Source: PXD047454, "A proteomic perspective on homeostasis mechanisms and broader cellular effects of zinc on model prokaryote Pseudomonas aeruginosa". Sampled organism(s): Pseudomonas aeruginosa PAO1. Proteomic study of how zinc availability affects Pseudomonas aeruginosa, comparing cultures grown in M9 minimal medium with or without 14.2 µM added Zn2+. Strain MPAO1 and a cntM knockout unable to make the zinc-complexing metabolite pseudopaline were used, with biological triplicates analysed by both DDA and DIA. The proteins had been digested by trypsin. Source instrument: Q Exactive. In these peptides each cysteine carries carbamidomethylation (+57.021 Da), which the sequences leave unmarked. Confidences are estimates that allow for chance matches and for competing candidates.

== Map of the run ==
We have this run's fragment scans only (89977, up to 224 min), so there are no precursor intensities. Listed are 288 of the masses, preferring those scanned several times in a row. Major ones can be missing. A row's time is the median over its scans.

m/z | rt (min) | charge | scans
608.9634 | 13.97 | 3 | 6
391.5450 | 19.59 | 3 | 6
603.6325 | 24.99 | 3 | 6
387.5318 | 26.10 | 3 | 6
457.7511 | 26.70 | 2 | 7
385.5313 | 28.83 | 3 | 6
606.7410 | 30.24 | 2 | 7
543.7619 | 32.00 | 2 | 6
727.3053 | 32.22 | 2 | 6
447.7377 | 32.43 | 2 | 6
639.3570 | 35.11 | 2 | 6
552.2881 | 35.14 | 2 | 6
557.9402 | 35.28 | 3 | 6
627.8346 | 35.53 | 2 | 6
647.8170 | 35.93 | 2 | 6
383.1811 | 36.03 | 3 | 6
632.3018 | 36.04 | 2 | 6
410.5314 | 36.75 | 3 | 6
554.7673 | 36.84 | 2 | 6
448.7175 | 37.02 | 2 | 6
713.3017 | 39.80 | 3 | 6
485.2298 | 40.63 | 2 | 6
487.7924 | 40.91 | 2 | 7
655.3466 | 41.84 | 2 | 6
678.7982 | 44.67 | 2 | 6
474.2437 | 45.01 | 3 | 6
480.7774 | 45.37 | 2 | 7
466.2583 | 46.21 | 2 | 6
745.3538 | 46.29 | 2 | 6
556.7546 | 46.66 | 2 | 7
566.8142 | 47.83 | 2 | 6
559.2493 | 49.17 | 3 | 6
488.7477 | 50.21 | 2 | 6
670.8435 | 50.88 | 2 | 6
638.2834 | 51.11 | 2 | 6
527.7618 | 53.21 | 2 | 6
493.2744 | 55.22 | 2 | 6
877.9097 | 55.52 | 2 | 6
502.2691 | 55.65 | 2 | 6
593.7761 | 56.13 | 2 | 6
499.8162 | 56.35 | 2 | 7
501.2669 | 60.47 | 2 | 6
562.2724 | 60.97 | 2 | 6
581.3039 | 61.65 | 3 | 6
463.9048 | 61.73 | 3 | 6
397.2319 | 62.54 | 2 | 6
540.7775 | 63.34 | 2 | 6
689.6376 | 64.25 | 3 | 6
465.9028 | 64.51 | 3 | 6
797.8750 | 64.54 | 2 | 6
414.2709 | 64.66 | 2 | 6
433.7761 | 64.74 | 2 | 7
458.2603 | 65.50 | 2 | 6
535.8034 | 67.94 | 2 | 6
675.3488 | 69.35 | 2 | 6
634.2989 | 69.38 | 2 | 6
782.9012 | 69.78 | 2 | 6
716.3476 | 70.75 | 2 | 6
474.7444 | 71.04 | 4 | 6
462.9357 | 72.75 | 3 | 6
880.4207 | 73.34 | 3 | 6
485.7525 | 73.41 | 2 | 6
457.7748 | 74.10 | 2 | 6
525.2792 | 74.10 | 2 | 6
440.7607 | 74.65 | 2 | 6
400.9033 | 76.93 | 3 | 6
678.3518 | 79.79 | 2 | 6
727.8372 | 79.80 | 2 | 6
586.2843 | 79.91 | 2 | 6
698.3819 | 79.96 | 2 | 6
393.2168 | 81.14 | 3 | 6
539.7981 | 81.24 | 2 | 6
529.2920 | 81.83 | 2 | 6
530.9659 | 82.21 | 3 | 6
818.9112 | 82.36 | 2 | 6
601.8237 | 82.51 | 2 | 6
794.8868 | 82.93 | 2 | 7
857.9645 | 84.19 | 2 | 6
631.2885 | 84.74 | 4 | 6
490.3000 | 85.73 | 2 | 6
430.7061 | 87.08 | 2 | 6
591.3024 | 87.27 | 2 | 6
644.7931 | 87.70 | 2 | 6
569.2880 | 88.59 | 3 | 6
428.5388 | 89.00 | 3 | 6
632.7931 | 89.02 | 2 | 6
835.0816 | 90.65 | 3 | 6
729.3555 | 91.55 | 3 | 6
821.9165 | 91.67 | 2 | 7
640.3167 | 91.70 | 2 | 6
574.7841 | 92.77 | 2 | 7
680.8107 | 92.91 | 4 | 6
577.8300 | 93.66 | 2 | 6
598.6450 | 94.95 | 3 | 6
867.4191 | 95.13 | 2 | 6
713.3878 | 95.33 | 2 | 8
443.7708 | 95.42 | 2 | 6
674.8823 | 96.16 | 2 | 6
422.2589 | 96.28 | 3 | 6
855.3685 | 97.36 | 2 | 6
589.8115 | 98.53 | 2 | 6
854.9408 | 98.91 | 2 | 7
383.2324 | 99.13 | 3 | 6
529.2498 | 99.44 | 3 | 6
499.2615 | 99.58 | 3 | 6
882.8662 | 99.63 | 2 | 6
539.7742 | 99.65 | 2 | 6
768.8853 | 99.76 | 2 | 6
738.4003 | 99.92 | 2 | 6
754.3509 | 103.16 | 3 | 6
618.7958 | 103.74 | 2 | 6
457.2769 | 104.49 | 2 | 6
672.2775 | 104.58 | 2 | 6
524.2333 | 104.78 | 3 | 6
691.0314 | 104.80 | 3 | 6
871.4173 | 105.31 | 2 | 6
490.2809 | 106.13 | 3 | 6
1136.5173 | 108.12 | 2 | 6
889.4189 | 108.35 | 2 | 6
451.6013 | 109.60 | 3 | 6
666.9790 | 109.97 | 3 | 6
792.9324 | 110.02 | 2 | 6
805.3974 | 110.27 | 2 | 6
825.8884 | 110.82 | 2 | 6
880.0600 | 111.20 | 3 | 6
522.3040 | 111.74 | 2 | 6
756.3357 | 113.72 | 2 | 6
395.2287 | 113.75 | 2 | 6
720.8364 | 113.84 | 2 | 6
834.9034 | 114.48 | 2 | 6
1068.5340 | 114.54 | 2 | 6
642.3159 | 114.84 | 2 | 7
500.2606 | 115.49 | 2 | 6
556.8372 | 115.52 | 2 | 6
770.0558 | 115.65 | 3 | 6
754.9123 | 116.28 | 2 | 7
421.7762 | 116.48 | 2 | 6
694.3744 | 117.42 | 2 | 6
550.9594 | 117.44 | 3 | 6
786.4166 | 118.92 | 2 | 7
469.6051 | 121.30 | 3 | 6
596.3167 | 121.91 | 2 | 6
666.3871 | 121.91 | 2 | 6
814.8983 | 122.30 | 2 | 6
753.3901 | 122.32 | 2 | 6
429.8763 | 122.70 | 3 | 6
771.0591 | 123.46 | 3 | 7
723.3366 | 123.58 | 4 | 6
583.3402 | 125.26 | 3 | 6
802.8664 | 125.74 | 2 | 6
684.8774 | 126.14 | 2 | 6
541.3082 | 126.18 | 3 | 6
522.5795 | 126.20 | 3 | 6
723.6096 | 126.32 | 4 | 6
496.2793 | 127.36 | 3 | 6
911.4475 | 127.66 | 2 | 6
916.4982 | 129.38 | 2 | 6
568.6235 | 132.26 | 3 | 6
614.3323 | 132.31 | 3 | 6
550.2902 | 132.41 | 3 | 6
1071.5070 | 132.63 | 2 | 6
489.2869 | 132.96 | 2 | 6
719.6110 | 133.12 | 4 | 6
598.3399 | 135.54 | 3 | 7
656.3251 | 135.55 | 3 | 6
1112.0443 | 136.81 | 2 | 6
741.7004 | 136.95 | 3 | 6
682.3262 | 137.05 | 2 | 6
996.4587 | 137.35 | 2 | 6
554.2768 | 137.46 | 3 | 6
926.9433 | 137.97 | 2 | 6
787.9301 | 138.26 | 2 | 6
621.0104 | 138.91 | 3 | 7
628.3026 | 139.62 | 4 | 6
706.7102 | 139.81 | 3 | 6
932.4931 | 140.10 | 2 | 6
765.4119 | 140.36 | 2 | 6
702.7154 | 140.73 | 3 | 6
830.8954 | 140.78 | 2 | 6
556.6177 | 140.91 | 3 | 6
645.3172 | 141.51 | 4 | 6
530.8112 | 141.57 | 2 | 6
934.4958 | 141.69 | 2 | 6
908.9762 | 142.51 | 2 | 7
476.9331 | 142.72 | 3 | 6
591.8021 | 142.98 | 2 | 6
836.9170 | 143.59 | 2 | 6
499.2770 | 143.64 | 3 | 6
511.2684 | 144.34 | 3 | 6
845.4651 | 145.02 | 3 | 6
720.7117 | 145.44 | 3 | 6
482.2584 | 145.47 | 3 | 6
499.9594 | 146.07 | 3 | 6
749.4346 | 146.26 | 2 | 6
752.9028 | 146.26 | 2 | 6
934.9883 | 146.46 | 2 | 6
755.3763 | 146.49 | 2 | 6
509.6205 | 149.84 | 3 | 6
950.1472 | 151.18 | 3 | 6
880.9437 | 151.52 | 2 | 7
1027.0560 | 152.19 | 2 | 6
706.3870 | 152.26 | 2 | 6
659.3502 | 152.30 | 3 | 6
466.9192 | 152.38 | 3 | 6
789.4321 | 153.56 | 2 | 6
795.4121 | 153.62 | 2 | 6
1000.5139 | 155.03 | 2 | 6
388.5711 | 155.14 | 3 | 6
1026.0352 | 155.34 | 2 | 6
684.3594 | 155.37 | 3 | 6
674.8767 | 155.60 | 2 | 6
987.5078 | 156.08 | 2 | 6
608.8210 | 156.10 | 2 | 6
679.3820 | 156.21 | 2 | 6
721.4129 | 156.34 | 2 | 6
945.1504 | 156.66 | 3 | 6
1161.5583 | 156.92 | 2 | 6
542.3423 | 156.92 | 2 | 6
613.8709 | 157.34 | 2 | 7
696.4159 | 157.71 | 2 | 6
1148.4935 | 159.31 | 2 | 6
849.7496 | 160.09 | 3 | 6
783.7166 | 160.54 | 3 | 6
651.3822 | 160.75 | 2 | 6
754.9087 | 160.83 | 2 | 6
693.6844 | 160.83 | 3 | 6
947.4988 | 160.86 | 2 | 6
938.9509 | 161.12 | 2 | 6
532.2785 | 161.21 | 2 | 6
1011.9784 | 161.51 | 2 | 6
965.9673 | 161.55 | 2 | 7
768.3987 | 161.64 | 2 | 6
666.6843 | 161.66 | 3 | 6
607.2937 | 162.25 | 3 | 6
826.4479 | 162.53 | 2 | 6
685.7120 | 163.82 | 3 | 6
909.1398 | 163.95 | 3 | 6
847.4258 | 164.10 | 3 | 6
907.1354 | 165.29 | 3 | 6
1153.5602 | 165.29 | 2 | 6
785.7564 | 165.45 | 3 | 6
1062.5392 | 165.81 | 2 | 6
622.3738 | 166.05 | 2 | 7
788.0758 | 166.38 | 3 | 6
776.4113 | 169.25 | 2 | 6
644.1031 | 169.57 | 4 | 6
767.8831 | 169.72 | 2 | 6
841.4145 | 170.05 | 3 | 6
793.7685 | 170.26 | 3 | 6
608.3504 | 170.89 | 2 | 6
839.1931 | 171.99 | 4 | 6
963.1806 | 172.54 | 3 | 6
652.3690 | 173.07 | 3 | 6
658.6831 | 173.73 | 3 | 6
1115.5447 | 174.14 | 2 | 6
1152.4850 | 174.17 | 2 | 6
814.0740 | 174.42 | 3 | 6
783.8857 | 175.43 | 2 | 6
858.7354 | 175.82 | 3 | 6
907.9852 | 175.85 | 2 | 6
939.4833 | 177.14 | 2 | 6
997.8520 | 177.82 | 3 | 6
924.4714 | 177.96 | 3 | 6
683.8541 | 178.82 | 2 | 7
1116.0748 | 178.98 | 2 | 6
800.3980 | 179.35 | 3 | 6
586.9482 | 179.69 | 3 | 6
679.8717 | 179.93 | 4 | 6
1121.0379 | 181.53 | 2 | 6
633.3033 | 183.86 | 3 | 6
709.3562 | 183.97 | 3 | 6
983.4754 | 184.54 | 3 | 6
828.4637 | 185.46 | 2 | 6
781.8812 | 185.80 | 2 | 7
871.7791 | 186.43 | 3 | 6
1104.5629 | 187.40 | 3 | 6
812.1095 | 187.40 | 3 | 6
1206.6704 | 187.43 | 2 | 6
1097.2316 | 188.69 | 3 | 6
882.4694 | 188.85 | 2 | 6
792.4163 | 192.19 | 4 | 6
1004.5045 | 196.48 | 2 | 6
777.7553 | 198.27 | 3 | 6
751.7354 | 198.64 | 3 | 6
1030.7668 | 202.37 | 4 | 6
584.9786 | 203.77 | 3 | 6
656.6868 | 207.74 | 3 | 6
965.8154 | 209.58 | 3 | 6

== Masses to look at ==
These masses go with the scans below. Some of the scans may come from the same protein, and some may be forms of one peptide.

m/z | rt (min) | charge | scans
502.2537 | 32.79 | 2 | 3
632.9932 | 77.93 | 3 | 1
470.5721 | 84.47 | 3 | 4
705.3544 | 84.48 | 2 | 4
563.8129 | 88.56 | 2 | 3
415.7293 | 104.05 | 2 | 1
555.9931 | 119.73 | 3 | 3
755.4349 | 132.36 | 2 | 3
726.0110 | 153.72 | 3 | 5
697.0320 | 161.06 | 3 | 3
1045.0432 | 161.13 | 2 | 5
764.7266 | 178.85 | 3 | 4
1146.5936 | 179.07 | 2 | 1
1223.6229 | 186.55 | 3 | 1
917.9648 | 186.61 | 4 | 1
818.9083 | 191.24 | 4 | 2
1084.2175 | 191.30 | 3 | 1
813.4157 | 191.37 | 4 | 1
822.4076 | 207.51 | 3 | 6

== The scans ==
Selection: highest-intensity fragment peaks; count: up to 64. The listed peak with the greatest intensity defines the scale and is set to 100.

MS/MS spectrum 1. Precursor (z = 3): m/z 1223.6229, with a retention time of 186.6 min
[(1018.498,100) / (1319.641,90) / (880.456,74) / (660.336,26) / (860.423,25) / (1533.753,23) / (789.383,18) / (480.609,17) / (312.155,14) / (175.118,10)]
Proposed sequence: DPVFGPGPLPGTISGLASCQALNVSTLGTAEANNVSR as its M+1 isotope
Assignment confidence: low
Lower-ranked matches: DPVFGPGPLPGTISGLASCQALN[+0.9840]VSTLGTAEANNVSR, very low
Protein: DUF1302 domain-containing protein (PA3923, Q9HX90), if the peptide is right
Assignments under the best match: 175.118 (y1), 312.155 (b3), 660.336 (y6), 789.383 (y7), 860.423 (y8), 880.456 (b9), 1018.498 (y10), 1319.641 (y13)

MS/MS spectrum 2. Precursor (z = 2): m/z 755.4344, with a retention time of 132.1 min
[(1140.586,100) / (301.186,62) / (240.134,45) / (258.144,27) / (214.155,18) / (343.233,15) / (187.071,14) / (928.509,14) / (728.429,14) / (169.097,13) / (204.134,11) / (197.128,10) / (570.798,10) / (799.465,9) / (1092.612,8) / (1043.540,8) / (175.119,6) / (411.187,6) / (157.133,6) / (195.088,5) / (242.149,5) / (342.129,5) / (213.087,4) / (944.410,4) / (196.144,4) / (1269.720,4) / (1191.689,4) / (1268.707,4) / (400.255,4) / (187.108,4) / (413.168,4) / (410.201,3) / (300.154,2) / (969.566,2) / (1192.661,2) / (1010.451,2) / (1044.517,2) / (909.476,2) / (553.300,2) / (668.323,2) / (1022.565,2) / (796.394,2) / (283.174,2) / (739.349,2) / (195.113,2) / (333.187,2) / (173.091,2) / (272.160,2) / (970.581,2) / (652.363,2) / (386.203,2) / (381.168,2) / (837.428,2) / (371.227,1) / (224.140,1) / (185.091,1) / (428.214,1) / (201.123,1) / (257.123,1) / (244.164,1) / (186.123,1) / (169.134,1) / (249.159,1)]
Proposed sequence: QIGEINTGILAVPGK
Assignment confidence: high
Protein: Bifunctional protein GlmU (glmU, Q9HT22)
Assignments: 186.123 (y2-H2O), 187.108 (y2-NH3), 204.134 (y2), 214.155 (a2), 224.140 (b2-H2O), 242.149 (b2), 272.160 (internal-TGI), 283.174 (y3-H2O), 300.154 (internal-IGE), 301.186 (y3), 386.203 (internal-INTG), 400.255 (y4), 410.201 (b4-H2O), 411.187 (b4-NH3), 428.214 (b4), 969.566 (y10), 1092.612 (b11-H2O), 1192.661 (b12-NH3), 1268.707 (y13), 1269.720 (y13 13C)
Looks chimeric with: VSAIPDEAPTELLR (2+), giving 175.119 (y1), 258.144 (b3), 371.227 (b4), 728.429 (y6), 799.465 (y7), 928.509 (y8), 1043.540 (y9), 1140.586 (y10)

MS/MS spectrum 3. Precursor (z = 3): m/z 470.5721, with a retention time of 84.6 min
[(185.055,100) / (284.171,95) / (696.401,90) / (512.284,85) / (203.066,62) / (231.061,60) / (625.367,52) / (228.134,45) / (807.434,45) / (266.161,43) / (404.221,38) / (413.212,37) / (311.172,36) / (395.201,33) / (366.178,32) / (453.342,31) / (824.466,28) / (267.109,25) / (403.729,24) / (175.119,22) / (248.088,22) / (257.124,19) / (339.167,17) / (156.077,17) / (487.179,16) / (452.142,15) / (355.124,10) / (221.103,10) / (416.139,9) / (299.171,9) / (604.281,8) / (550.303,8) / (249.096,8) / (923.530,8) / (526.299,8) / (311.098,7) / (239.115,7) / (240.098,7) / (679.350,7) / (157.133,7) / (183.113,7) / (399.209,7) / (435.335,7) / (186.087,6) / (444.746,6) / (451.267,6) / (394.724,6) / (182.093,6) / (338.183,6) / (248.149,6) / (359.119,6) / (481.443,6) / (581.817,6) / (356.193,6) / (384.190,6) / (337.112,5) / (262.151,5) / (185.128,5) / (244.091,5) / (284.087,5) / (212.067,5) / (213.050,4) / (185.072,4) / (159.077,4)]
Proposed sequence: DDQGAVQAIVEHK
Assignment confidence: very high
Protein: Bifunctional protein GlmU (glmU, Q9HT22)
Assignments: 157.133 (internal-AI-CO), 185.128 (internal-AI), 186.087 (internal-QG), 203.066 (a2), 213.050 (b2-H2O), 228.134 (internal-VQ), 231.061 (b2), 239.115 (internal-EH-CO), 244.091 (internal-DQ), 249.096 (internal-EH-H2O), 257.124 (internal-QGA), 266.161 (y2-H2O), 267.109 (internal-EH), 284.171 (y2), 299.171 (internal-AVQ), 356.193 (internal-QGAV), 359.119 (b3), 366.178 (internal-VEH), 395.201 (y3-H2O), 403.729 (y7-H2O++), 404.221 (y7-NH3++), 413.212 (y3), 416.139 (b4), 487.179 (b5), 512.284 (y4), 526.299 (y10++), 581.817 (y11-NH3++), 625.367 (y5), 696.401 (y6), 807.434 (y7-NH3), 824.466 (y7), 923.530 (y8)

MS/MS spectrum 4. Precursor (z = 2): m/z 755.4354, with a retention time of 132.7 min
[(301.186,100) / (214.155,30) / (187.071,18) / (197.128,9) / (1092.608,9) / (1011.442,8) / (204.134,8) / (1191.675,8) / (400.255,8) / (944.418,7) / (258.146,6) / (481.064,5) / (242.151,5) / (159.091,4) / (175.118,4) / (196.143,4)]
Same precursor as scan 2. Shared peaks include that scan's b2, y2, y3 and y4.
Proposed sequence: QIGEINTGILAVPGK
Assignment confidence: high
Protein: Bifunctional protein GlmU (glmU, Q9HT22)
Assignments: 187.071 (internal-GE), 197.128 (internal-VP), 204.134 (y2), 214.155 (a2), 242.151 (b2), 301.186 (y3), 400.255 (y4), 1092.608 (b11-H2O), 1191.675 (b12-H2O)

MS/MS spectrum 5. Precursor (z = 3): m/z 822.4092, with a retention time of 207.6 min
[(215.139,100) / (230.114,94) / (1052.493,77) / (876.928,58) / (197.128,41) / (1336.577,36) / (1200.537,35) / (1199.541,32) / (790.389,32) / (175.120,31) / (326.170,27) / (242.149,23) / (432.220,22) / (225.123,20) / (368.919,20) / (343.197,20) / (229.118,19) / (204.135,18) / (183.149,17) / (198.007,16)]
Proposed sequence: EITQLQTTLTHFFDQVMGAER
Assignment confidence: high
Protein: DUF1302 domain-containing protein (PA3923, Q9HX90)
Assignments: 175.120 (y1), 215.139 (a2), 225.123 (b2-H2O), 230.114 (internal-TQ), 242.149 (internal-QL), 326.170 (b3-H2O), 343.197 (internal-ITQ), 432.220 (y4), 790.389 (y7), 876.928 (y15++), 1052.493 (y9), 1199.541 (y10), 1200.537 (y10 13C)

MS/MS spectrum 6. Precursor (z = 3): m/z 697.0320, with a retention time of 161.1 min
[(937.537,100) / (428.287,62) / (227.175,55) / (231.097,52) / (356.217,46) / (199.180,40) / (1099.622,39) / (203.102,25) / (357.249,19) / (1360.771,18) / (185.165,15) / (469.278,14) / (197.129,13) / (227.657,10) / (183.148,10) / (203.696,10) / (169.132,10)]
Proposed sequence: TELGDDVFIGSNNSLVAPLK
Assignment confidence: low
Protein: Bifunctional protein GlmU (glmU, Q9HT22), if the peptide is right
Assignments: 203.102 (a2), 231.097 (b2), 357.249 (y3), 428.287 (y4), 469.278 (y9-H2O++), 937.537 (y9-H2O), 1099.622 (y11)

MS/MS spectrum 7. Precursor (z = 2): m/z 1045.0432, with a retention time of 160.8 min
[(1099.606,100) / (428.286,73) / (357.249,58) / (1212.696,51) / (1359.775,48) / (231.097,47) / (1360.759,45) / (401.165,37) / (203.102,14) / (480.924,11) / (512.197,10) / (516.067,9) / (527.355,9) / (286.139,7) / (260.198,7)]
Proposed sequence: TELGDDVFIGSNNSLVAPLK
Assignment confidence: high
Protein: Bifunctional protein GlmU (glmU, Q9HT22)
Assignments: 203.102 (a2), 231.097 (b2), 260.198 (y2), 286.139 (internal-LGD), 357.249 (y3), 401.165 (internal-LGDD), 428.286 (y4), 527.355 (y5), 1099.606 (y11), 1212.696 (y12), 1359.775 (y13)

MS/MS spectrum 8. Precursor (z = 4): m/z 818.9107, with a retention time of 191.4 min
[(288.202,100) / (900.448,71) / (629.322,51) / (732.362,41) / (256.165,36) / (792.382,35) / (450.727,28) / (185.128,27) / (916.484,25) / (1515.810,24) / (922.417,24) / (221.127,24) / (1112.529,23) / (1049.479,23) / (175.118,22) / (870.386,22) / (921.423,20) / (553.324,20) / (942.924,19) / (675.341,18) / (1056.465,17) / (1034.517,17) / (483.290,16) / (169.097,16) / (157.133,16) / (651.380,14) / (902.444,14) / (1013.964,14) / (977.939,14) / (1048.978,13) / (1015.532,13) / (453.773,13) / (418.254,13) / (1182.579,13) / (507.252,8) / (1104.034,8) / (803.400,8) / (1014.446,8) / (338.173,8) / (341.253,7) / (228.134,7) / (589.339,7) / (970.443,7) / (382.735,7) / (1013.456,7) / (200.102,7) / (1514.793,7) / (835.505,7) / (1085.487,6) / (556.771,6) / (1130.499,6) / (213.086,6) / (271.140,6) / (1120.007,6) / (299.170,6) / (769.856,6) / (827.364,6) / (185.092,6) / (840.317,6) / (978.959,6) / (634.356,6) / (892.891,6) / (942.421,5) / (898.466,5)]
Proposed sequence: no confident match

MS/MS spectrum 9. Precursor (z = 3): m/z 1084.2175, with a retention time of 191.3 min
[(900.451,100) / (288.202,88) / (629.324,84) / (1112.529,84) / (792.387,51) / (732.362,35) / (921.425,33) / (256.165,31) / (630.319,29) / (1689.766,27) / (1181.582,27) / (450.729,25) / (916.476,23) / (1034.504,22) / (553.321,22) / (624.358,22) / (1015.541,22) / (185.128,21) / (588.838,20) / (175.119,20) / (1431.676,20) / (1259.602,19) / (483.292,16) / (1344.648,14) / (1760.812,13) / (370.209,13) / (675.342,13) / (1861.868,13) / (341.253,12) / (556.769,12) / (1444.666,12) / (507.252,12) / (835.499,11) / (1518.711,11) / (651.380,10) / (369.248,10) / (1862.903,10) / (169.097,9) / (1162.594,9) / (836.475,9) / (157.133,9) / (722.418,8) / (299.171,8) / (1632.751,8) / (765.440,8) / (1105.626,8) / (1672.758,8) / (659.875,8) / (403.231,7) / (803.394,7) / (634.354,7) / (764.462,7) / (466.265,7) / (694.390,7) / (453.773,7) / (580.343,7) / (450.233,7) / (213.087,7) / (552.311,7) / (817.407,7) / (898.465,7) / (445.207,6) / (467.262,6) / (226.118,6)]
Proposed sequence: LAAINPALAAQAAAAATAGNSSYFIEYPEDIR
Assignment confidence: low
Lower-ranked matches: LAALNPALAAQAAAAATAGNSSYFIEYPEDIR, low
Protein: DUF1302 domain-containing protein (PA3923, Q9HX90)
Assignments under the best match: 157.133 (a2), 169.097 (internal-PA), 175.119 (y1), 185.128 (b2), 256.165 (b3), 288.202 (y2), 299.171 (internal-AIN), 341.253 (a4), 369.248 (b4), 370.209 (internal-AAIN), 403.231 (y3), 466.265 (b5-NH3), 483.292 (b5), 552.311 (internal-PALAAQ), 580.343 (b6), 629.324 (y5), 634.354 (b7-NH3), 651.380 (b7), 764.462 (b8), 792.387 (y6), 835.499 (b9), 921.425 (y7), 1034.504 (y8), 1105.626 (b12), 1181.582 (y9), 1344.648 (y10), 1431.676 (y11), 1518.711 (y12), 1632.751 (y13), 1672.758 (y14-NH3), 1689.766 (y14), 1760.812 (y15), 1861.868 (y16)

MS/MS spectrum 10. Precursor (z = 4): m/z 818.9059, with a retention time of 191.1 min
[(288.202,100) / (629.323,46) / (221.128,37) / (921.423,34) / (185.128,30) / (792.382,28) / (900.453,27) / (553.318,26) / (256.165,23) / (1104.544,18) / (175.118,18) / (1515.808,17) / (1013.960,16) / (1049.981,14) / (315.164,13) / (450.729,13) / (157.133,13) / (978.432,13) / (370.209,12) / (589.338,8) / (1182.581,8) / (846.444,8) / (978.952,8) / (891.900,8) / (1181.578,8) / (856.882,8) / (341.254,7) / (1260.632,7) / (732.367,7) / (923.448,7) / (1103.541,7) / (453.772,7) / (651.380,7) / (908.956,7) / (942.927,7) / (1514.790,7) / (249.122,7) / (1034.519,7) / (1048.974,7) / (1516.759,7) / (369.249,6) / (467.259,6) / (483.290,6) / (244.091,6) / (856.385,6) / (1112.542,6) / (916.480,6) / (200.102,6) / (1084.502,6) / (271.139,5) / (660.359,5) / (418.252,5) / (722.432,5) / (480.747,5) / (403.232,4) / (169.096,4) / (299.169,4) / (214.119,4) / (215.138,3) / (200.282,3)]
Proposed sequence: no reliable match

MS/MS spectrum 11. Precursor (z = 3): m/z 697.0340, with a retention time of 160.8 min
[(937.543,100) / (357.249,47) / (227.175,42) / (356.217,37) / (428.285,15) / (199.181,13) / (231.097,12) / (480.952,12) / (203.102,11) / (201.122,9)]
The same neutral mass as scan 7, at another charge and at about the same time. Shared peaks include that scan's b2, y3 and y4.
Proposed sequence: TELGDDVFIGSNNSLVAPLK
Assignment confidence: low
Protein: Bifunctional protein GlmU (glmU, Q9HT22), if the peptide is right
Assignments: 201.122 (internal-SL), 203.102 (a2), 231.097 (b2), 357.249 (y3), 428.285 (y4), 937.543 (y9-H2O)

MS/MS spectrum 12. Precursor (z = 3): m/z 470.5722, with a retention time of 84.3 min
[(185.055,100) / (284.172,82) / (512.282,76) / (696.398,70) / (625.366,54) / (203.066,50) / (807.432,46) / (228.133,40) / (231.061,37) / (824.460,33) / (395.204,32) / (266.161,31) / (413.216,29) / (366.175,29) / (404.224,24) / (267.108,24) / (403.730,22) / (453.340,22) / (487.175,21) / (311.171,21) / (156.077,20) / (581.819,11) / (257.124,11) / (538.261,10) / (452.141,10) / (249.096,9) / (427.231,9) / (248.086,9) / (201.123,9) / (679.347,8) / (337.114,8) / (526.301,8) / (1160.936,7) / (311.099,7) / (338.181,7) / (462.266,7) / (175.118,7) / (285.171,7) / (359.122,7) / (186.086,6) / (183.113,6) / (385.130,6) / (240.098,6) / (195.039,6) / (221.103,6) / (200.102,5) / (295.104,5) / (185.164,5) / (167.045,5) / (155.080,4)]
Same precursor as scan 3 and at about the same time. The peaks in common include that scan's b5, y2, y3, y4, y5, y6, y7 and y10++.
Proposed sequence: DDQGAVQAIVEHK
Assignment confidence: very high
Protein: Bifunctional protein GlmU (glmU, Q9HT22)
Assignments: 186.086 (internal-QG), 200.102 (internal-QA), 203.066 (a2), 228.133 (internal-VQ), 231.061 (b2), 249.096 (internal-EH-H2O), 257.124 (internal-QGA), 266.161 (y2-H2O), 267.108 (internal-EH), 284.172 (y2), 359.122 (b3), 366.175 (internal-VEH), 395.204 (y3-H2O), 403.730 (y7-H2O++), 404.224 (y7-NH3++), 413.216 (y3), 462.266 (y8++), 487.175 (b5), 512.282 (y4), 526.301 (y10++), 581.819 (y11-NH3++), 625.366 (y5), 696.398 (y6), 807.432 (y7-NH3), 824.460 (y7)

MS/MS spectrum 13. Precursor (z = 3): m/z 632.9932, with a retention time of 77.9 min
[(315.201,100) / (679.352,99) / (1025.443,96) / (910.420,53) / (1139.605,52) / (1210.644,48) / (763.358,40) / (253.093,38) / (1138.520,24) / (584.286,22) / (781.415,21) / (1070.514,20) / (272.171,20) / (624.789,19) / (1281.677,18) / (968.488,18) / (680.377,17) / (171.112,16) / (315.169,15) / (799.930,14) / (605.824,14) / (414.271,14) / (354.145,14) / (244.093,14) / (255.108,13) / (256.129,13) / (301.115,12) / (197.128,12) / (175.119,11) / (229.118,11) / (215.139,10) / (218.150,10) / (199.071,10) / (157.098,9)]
Proposed sequence: IGDGATTAAGSTITHEVPAK
Assignment confidence: high
Protein: Bifunctional protein GlmU (glmU, Q9HT22)
Assignments: 171.112 (b2), 218.150 (y2), 244.093 (internal-DGA), 301.115 (internal-GDGA), 315.201 (y3), 414.271 (y4), 605.824 (y12++), 680.377 (y6), 781.415 (y7), 1139.605 (y11), 1210.644 (y12), 1281.677 (y13)

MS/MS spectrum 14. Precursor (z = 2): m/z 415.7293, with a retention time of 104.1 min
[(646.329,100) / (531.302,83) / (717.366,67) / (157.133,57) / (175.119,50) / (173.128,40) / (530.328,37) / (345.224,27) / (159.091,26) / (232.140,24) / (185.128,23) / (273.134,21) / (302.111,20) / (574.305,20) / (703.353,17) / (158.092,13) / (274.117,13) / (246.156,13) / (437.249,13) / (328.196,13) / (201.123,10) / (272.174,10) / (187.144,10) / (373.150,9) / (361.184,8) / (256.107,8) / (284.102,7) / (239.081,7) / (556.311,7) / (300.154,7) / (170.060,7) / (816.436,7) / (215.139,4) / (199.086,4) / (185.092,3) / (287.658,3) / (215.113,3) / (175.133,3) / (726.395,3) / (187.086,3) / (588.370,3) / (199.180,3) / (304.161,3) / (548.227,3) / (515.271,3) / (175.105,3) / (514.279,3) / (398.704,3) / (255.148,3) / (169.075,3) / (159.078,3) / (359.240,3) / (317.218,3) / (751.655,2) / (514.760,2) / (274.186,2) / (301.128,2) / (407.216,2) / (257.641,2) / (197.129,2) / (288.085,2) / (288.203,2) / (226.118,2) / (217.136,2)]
Proposed sequence: LADWLGR
Assignment confidence: very high
Protein: Bifunctional protein GlmU (glmU, Q9HT22)
Assignments: 157.133 (a2), 158.092 (y1-NH3), 159.091 (Imm-W), 175.119 (y1), 185.128 (b2), 215.113 (y2-NH3), 232.140 (y2), 257.641 (y4-NH3++), 274.117 (internal-DW-CO), 300.154 (b3), 302.111 (internal-DW), 328.196 (y3-NH3), 345.224 (y3), 373.150 (internal-ADW), 407.216 (parent-NH3++), 514.279 (y4-NH3), 531.302 (y4), 646.329 (y5), 717.366 (y6)
Looks chimeric with: SLETIEHYVR (3+), giving 201.123 (b2), 274.186 (y2), 437.249 (y3), 574.305 (y4), 703.353 (y5), 816.436 (y6)

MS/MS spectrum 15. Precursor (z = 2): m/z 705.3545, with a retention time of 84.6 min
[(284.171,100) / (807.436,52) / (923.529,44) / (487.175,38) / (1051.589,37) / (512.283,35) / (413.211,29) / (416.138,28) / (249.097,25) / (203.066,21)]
Same neutral mass as scan 3, at another charge and at about the same time. The peaks in common include that scan's b4, b5, y2, y3, y4 and y8.
Proposed sequence: DDQGAVQAIVEHK
Assignment confidence: very high
Protein: Bifunctional protein GlmU (glmU, Q9HT22)
Assignments: 203.066 (a2), 284.171 (y2), 413.211 (y3), 416.138 (b4), 487.175 (b5), 512.283 (y4), 807.436 (y7-NH3), 923.529 (y8), 1051.589 (y10)

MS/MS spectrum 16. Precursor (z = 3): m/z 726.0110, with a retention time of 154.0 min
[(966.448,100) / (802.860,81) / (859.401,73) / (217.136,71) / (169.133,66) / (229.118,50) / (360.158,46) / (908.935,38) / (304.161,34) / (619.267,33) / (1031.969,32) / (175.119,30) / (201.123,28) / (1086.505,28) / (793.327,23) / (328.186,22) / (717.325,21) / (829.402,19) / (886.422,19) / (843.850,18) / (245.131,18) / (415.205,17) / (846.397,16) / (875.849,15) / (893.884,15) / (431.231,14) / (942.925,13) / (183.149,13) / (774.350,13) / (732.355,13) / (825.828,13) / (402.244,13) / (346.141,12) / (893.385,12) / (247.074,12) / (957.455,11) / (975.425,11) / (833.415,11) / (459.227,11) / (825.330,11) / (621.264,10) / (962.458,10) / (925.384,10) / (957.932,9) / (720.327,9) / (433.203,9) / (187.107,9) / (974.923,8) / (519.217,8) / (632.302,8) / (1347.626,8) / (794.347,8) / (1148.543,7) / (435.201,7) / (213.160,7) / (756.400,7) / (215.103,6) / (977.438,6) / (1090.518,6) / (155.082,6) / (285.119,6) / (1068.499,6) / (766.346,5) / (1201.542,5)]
Proposed sequence: no reliable match

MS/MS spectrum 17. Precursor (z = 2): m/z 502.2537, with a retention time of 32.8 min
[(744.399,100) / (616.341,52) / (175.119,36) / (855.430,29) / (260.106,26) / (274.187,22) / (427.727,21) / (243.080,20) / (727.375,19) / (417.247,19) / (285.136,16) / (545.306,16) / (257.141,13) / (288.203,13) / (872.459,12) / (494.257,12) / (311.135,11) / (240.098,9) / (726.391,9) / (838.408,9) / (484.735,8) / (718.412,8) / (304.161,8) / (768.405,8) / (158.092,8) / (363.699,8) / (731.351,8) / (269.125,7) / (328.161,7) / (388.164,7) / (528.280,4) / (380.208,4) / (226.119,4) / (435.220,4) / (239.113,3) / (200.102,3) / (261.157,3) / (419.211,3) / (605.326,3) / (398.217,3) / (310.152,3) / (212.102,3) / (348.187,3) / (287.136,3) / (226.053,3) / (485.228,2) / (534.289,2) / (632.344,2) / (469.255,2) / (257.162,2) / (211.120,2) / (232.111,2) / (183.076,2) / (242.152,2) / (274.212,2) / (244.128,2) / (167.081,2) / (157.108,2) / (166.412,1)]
Proposed sequence: MQQAQLER
Assignment confidence: very high
Protein: Bifunctional protein GlmU (glmU, Q9HT22)
Assignments: 157.108 (y1-H2O), 158.092 (y1-NH3), 175.119 (y1), 200.102 (internal-QA), 232.111 (a2), 242.152 (internal-QL), 243.080 (b2-NH3), 260.106 (b2), 287.136 (y2-NH3), 304.161 (y2), 328.161 (internal-QQA), 363.699 (y6-H2O++), 388.164 (b3), 417.247 (y3), 427.727 (y7-H2O++), 528.280 (y4-NH3), 545.306 (y4), 616.341 (y5), 726.391 (y6-H2O), 727.375 (y6-NH3), 744.399 (y6), 855.430 (y7-NH3), 872.459 (y7)

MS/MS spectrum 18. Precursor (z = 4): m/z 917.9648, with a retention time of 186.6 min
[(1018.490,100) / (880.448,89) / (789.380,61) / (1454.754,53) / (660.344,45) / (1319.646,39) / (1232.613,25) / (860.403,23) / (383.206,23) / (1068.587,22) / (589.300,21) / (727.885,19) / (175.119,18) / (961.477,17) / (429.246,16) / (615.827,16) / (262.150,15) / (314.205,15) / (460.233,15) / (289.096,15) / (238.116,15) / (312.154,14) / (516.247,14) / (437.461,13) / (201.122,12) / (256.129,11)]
Proposed sequence: DPVFGPGPLPGTISGLASCQALNVSTLGTAEANNVSR as its M+1 isotope
Assignment confidence: high
Protein: DUF1302 domain-containing protein (PA3923, Q9HX90)
Assignments: 175.119 (y1), 201.122 (internal-IS), 238.116 (internal-PGT-H2O), 256.129 (internal-PGT), 262.150 (y2), 289.096 (internal-CQ), 312.154 (b3), 516.247 (b5), 589.300 (y5), 660.344 (y6), 789.380 (y7), 880.448 (b9), 961.477 (y9), 1018.490 (y10), 1232.613 (y12), 1319.646 (y13)

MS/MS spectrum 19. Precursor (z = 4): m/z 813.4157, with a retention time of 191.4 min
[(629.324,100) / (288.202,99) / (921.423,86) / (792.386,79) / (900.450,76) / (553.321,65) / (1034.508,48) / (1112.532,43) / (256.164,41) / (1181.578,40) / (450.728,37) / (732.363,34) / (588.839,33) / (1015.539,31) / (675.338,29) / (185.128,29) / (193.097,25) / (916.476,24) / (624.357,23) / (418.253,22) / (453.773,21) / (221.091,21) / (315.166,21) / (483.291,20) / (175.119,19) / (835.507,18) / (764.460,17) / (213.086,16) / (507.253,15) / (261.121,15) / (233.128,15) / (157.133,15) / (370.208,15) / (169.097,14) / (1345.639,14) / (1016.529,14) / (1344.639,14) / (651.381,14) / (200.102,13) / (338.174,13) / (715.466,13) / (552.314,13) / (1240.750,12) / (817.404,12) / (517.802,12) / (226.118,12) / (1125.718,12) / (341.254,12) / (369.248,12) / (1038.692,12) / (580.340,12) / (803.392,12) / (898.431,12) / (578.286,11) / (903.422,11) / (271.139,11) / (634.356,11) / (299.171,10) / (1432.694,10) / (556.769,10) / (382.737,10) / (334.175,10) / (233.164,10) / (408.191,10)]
Proposed sequence: LAAINPALAAQAAAAATAGNSSYFIEYPEDIR
Assignment confidence: low
Lower-ranked matches: LAALNPALAAQAAAAATAGNSSYFIEYPEDIR, low
Protein: DUF1302 domain-containing protein (PA3923, Q9HX90)
Assignments under the best match: 157.133 (a2), 169.097 (internal-PA), 175.119 (y1), 185.128 (b2), 200.102 (internal-AQ), 233.128 (internal-YP-CO), 256.164 (b3), 261.121 (internal-YP), 271.139 (internal-AAQ), 288.202 (y2), 299.171 (internal-AIN), 315.166 (y5++), 341.254 (a4), 369.248 (b4), 370.208 (internal-AAIN), 483.291 (b5), 552.314 (internal-PALAAQ), 580.340 (b6), 629.324 (y5), 634.356 (b7-NH3), 651.381 (b7), 764.460 (b8), 792.386 (y6), 835.507 (b9), 903.422 (y7-H2O), 921.423 (y7), 1034.508 (y8), 1181.578 (y9), 1344.639 (y10), 1345.639 (y10 13C), 1432.694 (y28-H2O++)
Looks chimeric with: GYLSPYFVNKPDTM[+15.9949]AAELDSPLLLLVDKK (4+), giving 221.091 (b2), 334.175 (b3), 715.466 (y6), 1038.692 (y9), 1125.718 (y10), 1240.750 (y11)

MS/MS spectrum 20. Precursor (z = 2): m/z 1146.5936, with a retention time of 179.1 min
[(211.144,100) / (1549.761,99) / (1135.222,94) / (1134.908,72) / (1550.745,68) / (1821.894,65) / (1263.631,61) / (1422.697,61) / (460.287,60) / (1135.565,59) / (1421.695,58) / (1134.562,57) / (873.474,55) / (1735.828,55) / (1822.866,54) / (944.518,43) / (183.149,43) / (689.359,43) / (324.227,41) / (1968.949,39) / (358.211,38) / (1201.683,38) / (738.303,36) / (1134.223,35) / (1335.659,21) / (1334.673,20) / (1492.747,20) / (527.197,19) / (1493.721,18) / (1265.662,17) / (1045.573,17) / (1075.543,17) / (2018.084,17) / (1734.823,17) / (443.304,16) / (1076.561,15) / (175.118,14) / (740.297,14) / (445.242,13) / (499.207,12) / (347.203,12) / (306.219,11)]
Proposed sequence: LPIFSGQGASASTMAAINDLATR
Assignment confidence: high
Protein: DUF1302 domain-containing protein (PA3923, Q9HX90)
Assignments: 175.118 (y1), 183.149 (a2), 211.144 (b2), 306.219 (b3-H2O), 324.227 (b3), 347.203 (y3), 358.211 (internal-PIF), 445.242 (internal-PIFS), 460.287 (y4), 689.359 (y6), 873.474 (y8), 944.518 (y9), 1075.543 (y10), 1263.631 (y12), 1334.673 (y13), 1421.695 (y14), 1422.697 (y14 13C), 1492.747 (y15), 1549.761 (y16), 1734.823 (y18), 1821.894 (y19), 1968.949 (y20)

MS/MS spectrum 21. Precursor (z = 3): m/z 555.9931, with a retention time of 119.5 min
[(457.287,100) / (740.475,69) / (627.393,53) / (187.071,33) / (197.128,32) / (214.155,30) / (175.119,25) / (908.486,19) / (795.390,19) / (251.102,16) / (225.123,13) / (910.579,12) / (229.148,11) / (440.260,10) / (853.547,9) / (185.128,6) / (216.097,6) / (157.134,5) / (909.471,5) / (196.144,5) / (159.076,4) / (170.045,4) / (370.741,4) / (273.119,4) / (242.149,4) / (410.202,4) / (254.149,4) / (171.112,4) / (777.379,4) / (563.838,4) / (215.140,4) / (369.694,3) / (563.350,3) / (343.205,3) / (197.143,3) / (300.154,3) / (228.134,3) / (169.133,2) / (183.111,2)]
Proposed sequence: QIGEINTGILAVPGKR
Assignment confidence: very high
Protein: Bifunctional protein GlmU (glmU, Q9HT22)
Assignments: 157.134 (internal-LA-CO), 159.076 (internal-TG), 169.133 (internal-VP-CO), 171.112 (internal-IG), 175.119 (y1), 185.128 (internal-LA), 187.071 (internal-GE), 197.128 (internal-VP), 214.155 (a2), 216.097 (internal-NT), 225.123 (b2-NH3), 228.134 (internal-IN), 229.148 (y4++), 242.149 (b2), 254.149 (internal-VPG), 273.119 (internal-NTG), 300.154 (internal-IGE), 343.205 (y3-NH3), 370.741 (y7++), 410.202 (b4-H2O), 440.260 (y4-NH3), 457.287 (y4), 627.393 (y6), 740.475 (y7), 795.390 (b8-H2O), 908.486 (b9-H2O), 909.471 (b9-NH3), 910.579 (y9)

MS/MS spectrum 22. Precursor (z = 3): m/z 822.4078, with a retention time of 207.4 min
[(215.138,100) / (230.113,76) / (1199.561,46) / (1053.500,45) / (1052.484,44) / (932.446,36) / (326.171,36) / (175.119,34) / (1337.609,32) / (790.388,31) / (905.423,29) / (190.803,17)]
Same precursor as scan 5 and at about the same time. The peaks in common include scan 5's y1, y7, y9 and y10.
Proposed sequence: EITQLQTTLTHFFDQVMGAER
Assignment confidence: high
Protein: DUF1302 domain-containing protein (PA3923, Q9HX90)
Assignments: 175.119 (y1), 215.138 (a2), 230.113 (internal-TQ), 326.171 (b3-H2O), 790.388 (y7), 905.423 (y8), 932.446 (y16-NH3++), 1052.484 (y9), 1199.561 (y10)

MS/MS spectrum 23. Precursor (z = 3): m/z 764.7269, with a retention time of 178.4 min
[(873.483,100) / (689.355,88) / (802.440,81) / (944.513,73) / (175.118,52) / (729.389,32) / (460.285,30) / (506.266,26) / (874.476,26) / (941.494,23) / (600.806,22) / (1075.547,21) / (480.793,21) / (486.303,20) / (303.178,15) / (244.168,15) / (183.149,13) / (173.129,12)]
Same neutral mass as scan 20, at another charge. Shared peaks include scan 20's y1, y4, y6, y8, y9 and y10.
Proposed sequence: LPIFSGQGASASTMAAINDLATR
Assignment confidence: high
Protein: DUF1302 domain-containing protein (PA3923, Q9HX90)
Assignments: 175.118 (y1), 183.149 (a2), 460.285 (y4), 689.355 (y6), 802.440 (y7), 873.483 (y8), 944.513 (y9), 1075.547 (y10)

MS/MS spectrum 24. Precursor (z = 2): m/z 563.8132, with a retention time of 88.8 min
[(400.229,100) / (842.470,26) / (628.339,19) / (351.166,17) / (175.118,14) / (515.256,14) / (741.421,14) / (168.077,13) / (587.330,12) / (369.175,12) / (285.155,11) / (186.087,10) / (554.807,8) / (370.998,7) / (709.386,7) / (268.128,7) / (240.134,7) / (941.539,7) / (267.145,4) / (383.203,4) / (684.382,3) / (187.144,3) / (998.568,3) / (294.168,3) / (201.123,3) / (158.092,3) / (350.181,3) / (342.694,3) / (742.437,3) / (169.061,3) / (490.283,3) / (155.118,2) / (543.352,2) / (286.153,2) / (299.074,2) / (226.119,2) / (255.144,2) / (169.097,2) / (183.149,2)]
Proposed sequence: QGVTLLDPQR
Assignment confidence: very high
Protein: Bifunctional protein GlmU (glmU, Q9HT22)
Assignments: 158.092 (a2), 168.077 (b2-H2O), 169.061 (b2-NH3), 175.118 (y1), 186.087 (b2), 201.123 (internal-VT), 226.119 (internal-PQ), 267.145 (b3-H2O), 268.128 (b3-NH3), 285.155 (b3), 286.153 (y2-NH3), 369.175 (b4-NH3), 383.203 (y3-NH3), 400.229 (y3), 515.256 (y4), 554.807 (parent-H2O++), 628.339 (y5), 709.386 (b7-H2O), 741.421 (y6), 842.470 (y7), 941.539 (y8), 998.568 (y9)

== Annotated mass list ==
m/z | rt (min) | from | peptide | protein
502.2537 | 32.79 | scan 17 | MQQAQLER | glmU
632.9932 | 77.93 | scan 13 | IGDGATTAAGSTITHEVPAK | glmU
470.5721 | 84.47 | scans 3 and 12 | DDQGAVQAIVEHK | glmU
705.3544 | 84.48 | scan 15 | DDQGAVQAIVEHK | glmU
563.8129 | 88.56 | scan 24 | QGVTLLDPQR | glmU
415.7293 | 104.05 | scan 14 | LADWLGR | glmU
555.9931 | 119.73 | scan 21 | QIGEINTGILAVPGKR | glmU
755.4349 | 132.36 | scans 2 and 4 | QIGEINTGILAVPGK | glmU
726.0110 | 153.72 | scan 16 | no label | -
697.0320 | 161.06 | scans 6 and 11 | TELGDDVFIGSNNSLVAPLK (uncertain) | glmU, if the peptide is right
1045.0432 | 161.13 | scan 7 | TELGDDVFIGSNNSLVAPLK | glmU
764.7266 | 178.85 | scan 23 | LPIFSGQGASASTMAAINDLATR | DUF1302 domain-containing protein (Q9HX90)
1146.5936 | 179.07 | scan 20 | LPIFSGQGASASTMAAINDLATR | DUF1302 domain-containing protein (Q9HX90)
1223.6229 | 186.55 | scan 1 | DPVFGPGPLPGTISGLASCQALNVSTLGTAEANNVSR as its M+1 isotope (only a guess) | DUF1302 domain-containing protein (Q9HX90), if the peptide is right
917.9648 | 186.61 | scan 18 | DPVFGPGPLPGTISGLASCQALNVSTLGTAEANNVSR as its M+1 isotope | DUF1302 domain-containing protein (Q9HX90)
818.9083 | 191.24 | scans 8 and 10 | no label | -
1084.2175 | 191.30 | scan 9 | LAAINPALAAQAAAAATAGNSSYFIEYPEDIR (I or L uncertain) | DUF1302 domain-containing protein (Q9HX90)
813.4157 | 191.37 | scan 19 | LAAINPALAAQAAAAATAGNSSYFIEYPEDIR (I or L uncertain) | DUF1302 domain-containing protein (Q9HX90)
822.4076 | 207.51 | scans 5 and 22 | EITQLQTTLTHFFDQVMGAER | DUF1302 domain-containing protein (Q9HX90)

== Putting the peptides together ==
- Scans 2, 3, 4, 7, 12, 13, 14, 15, 17, 21 and 24: 8 peptides of Bifunctional protein GlmU (glmU, Q9HT22). These scans cover residues 141-153, 161-183, 227-234, 247-256 and 392-431 of its 454 residues. Scans 6 and 11 may belong here too.
- Scans 5, 9, 18, 19, 20, 22 and 23: 4 peptides of DUF1302 domain-containing protein (PA3923, Q9HX90). These scans cover residues 330-384, 456-476 and 502-538 of its 641 residues. Scan 1 may belong here too.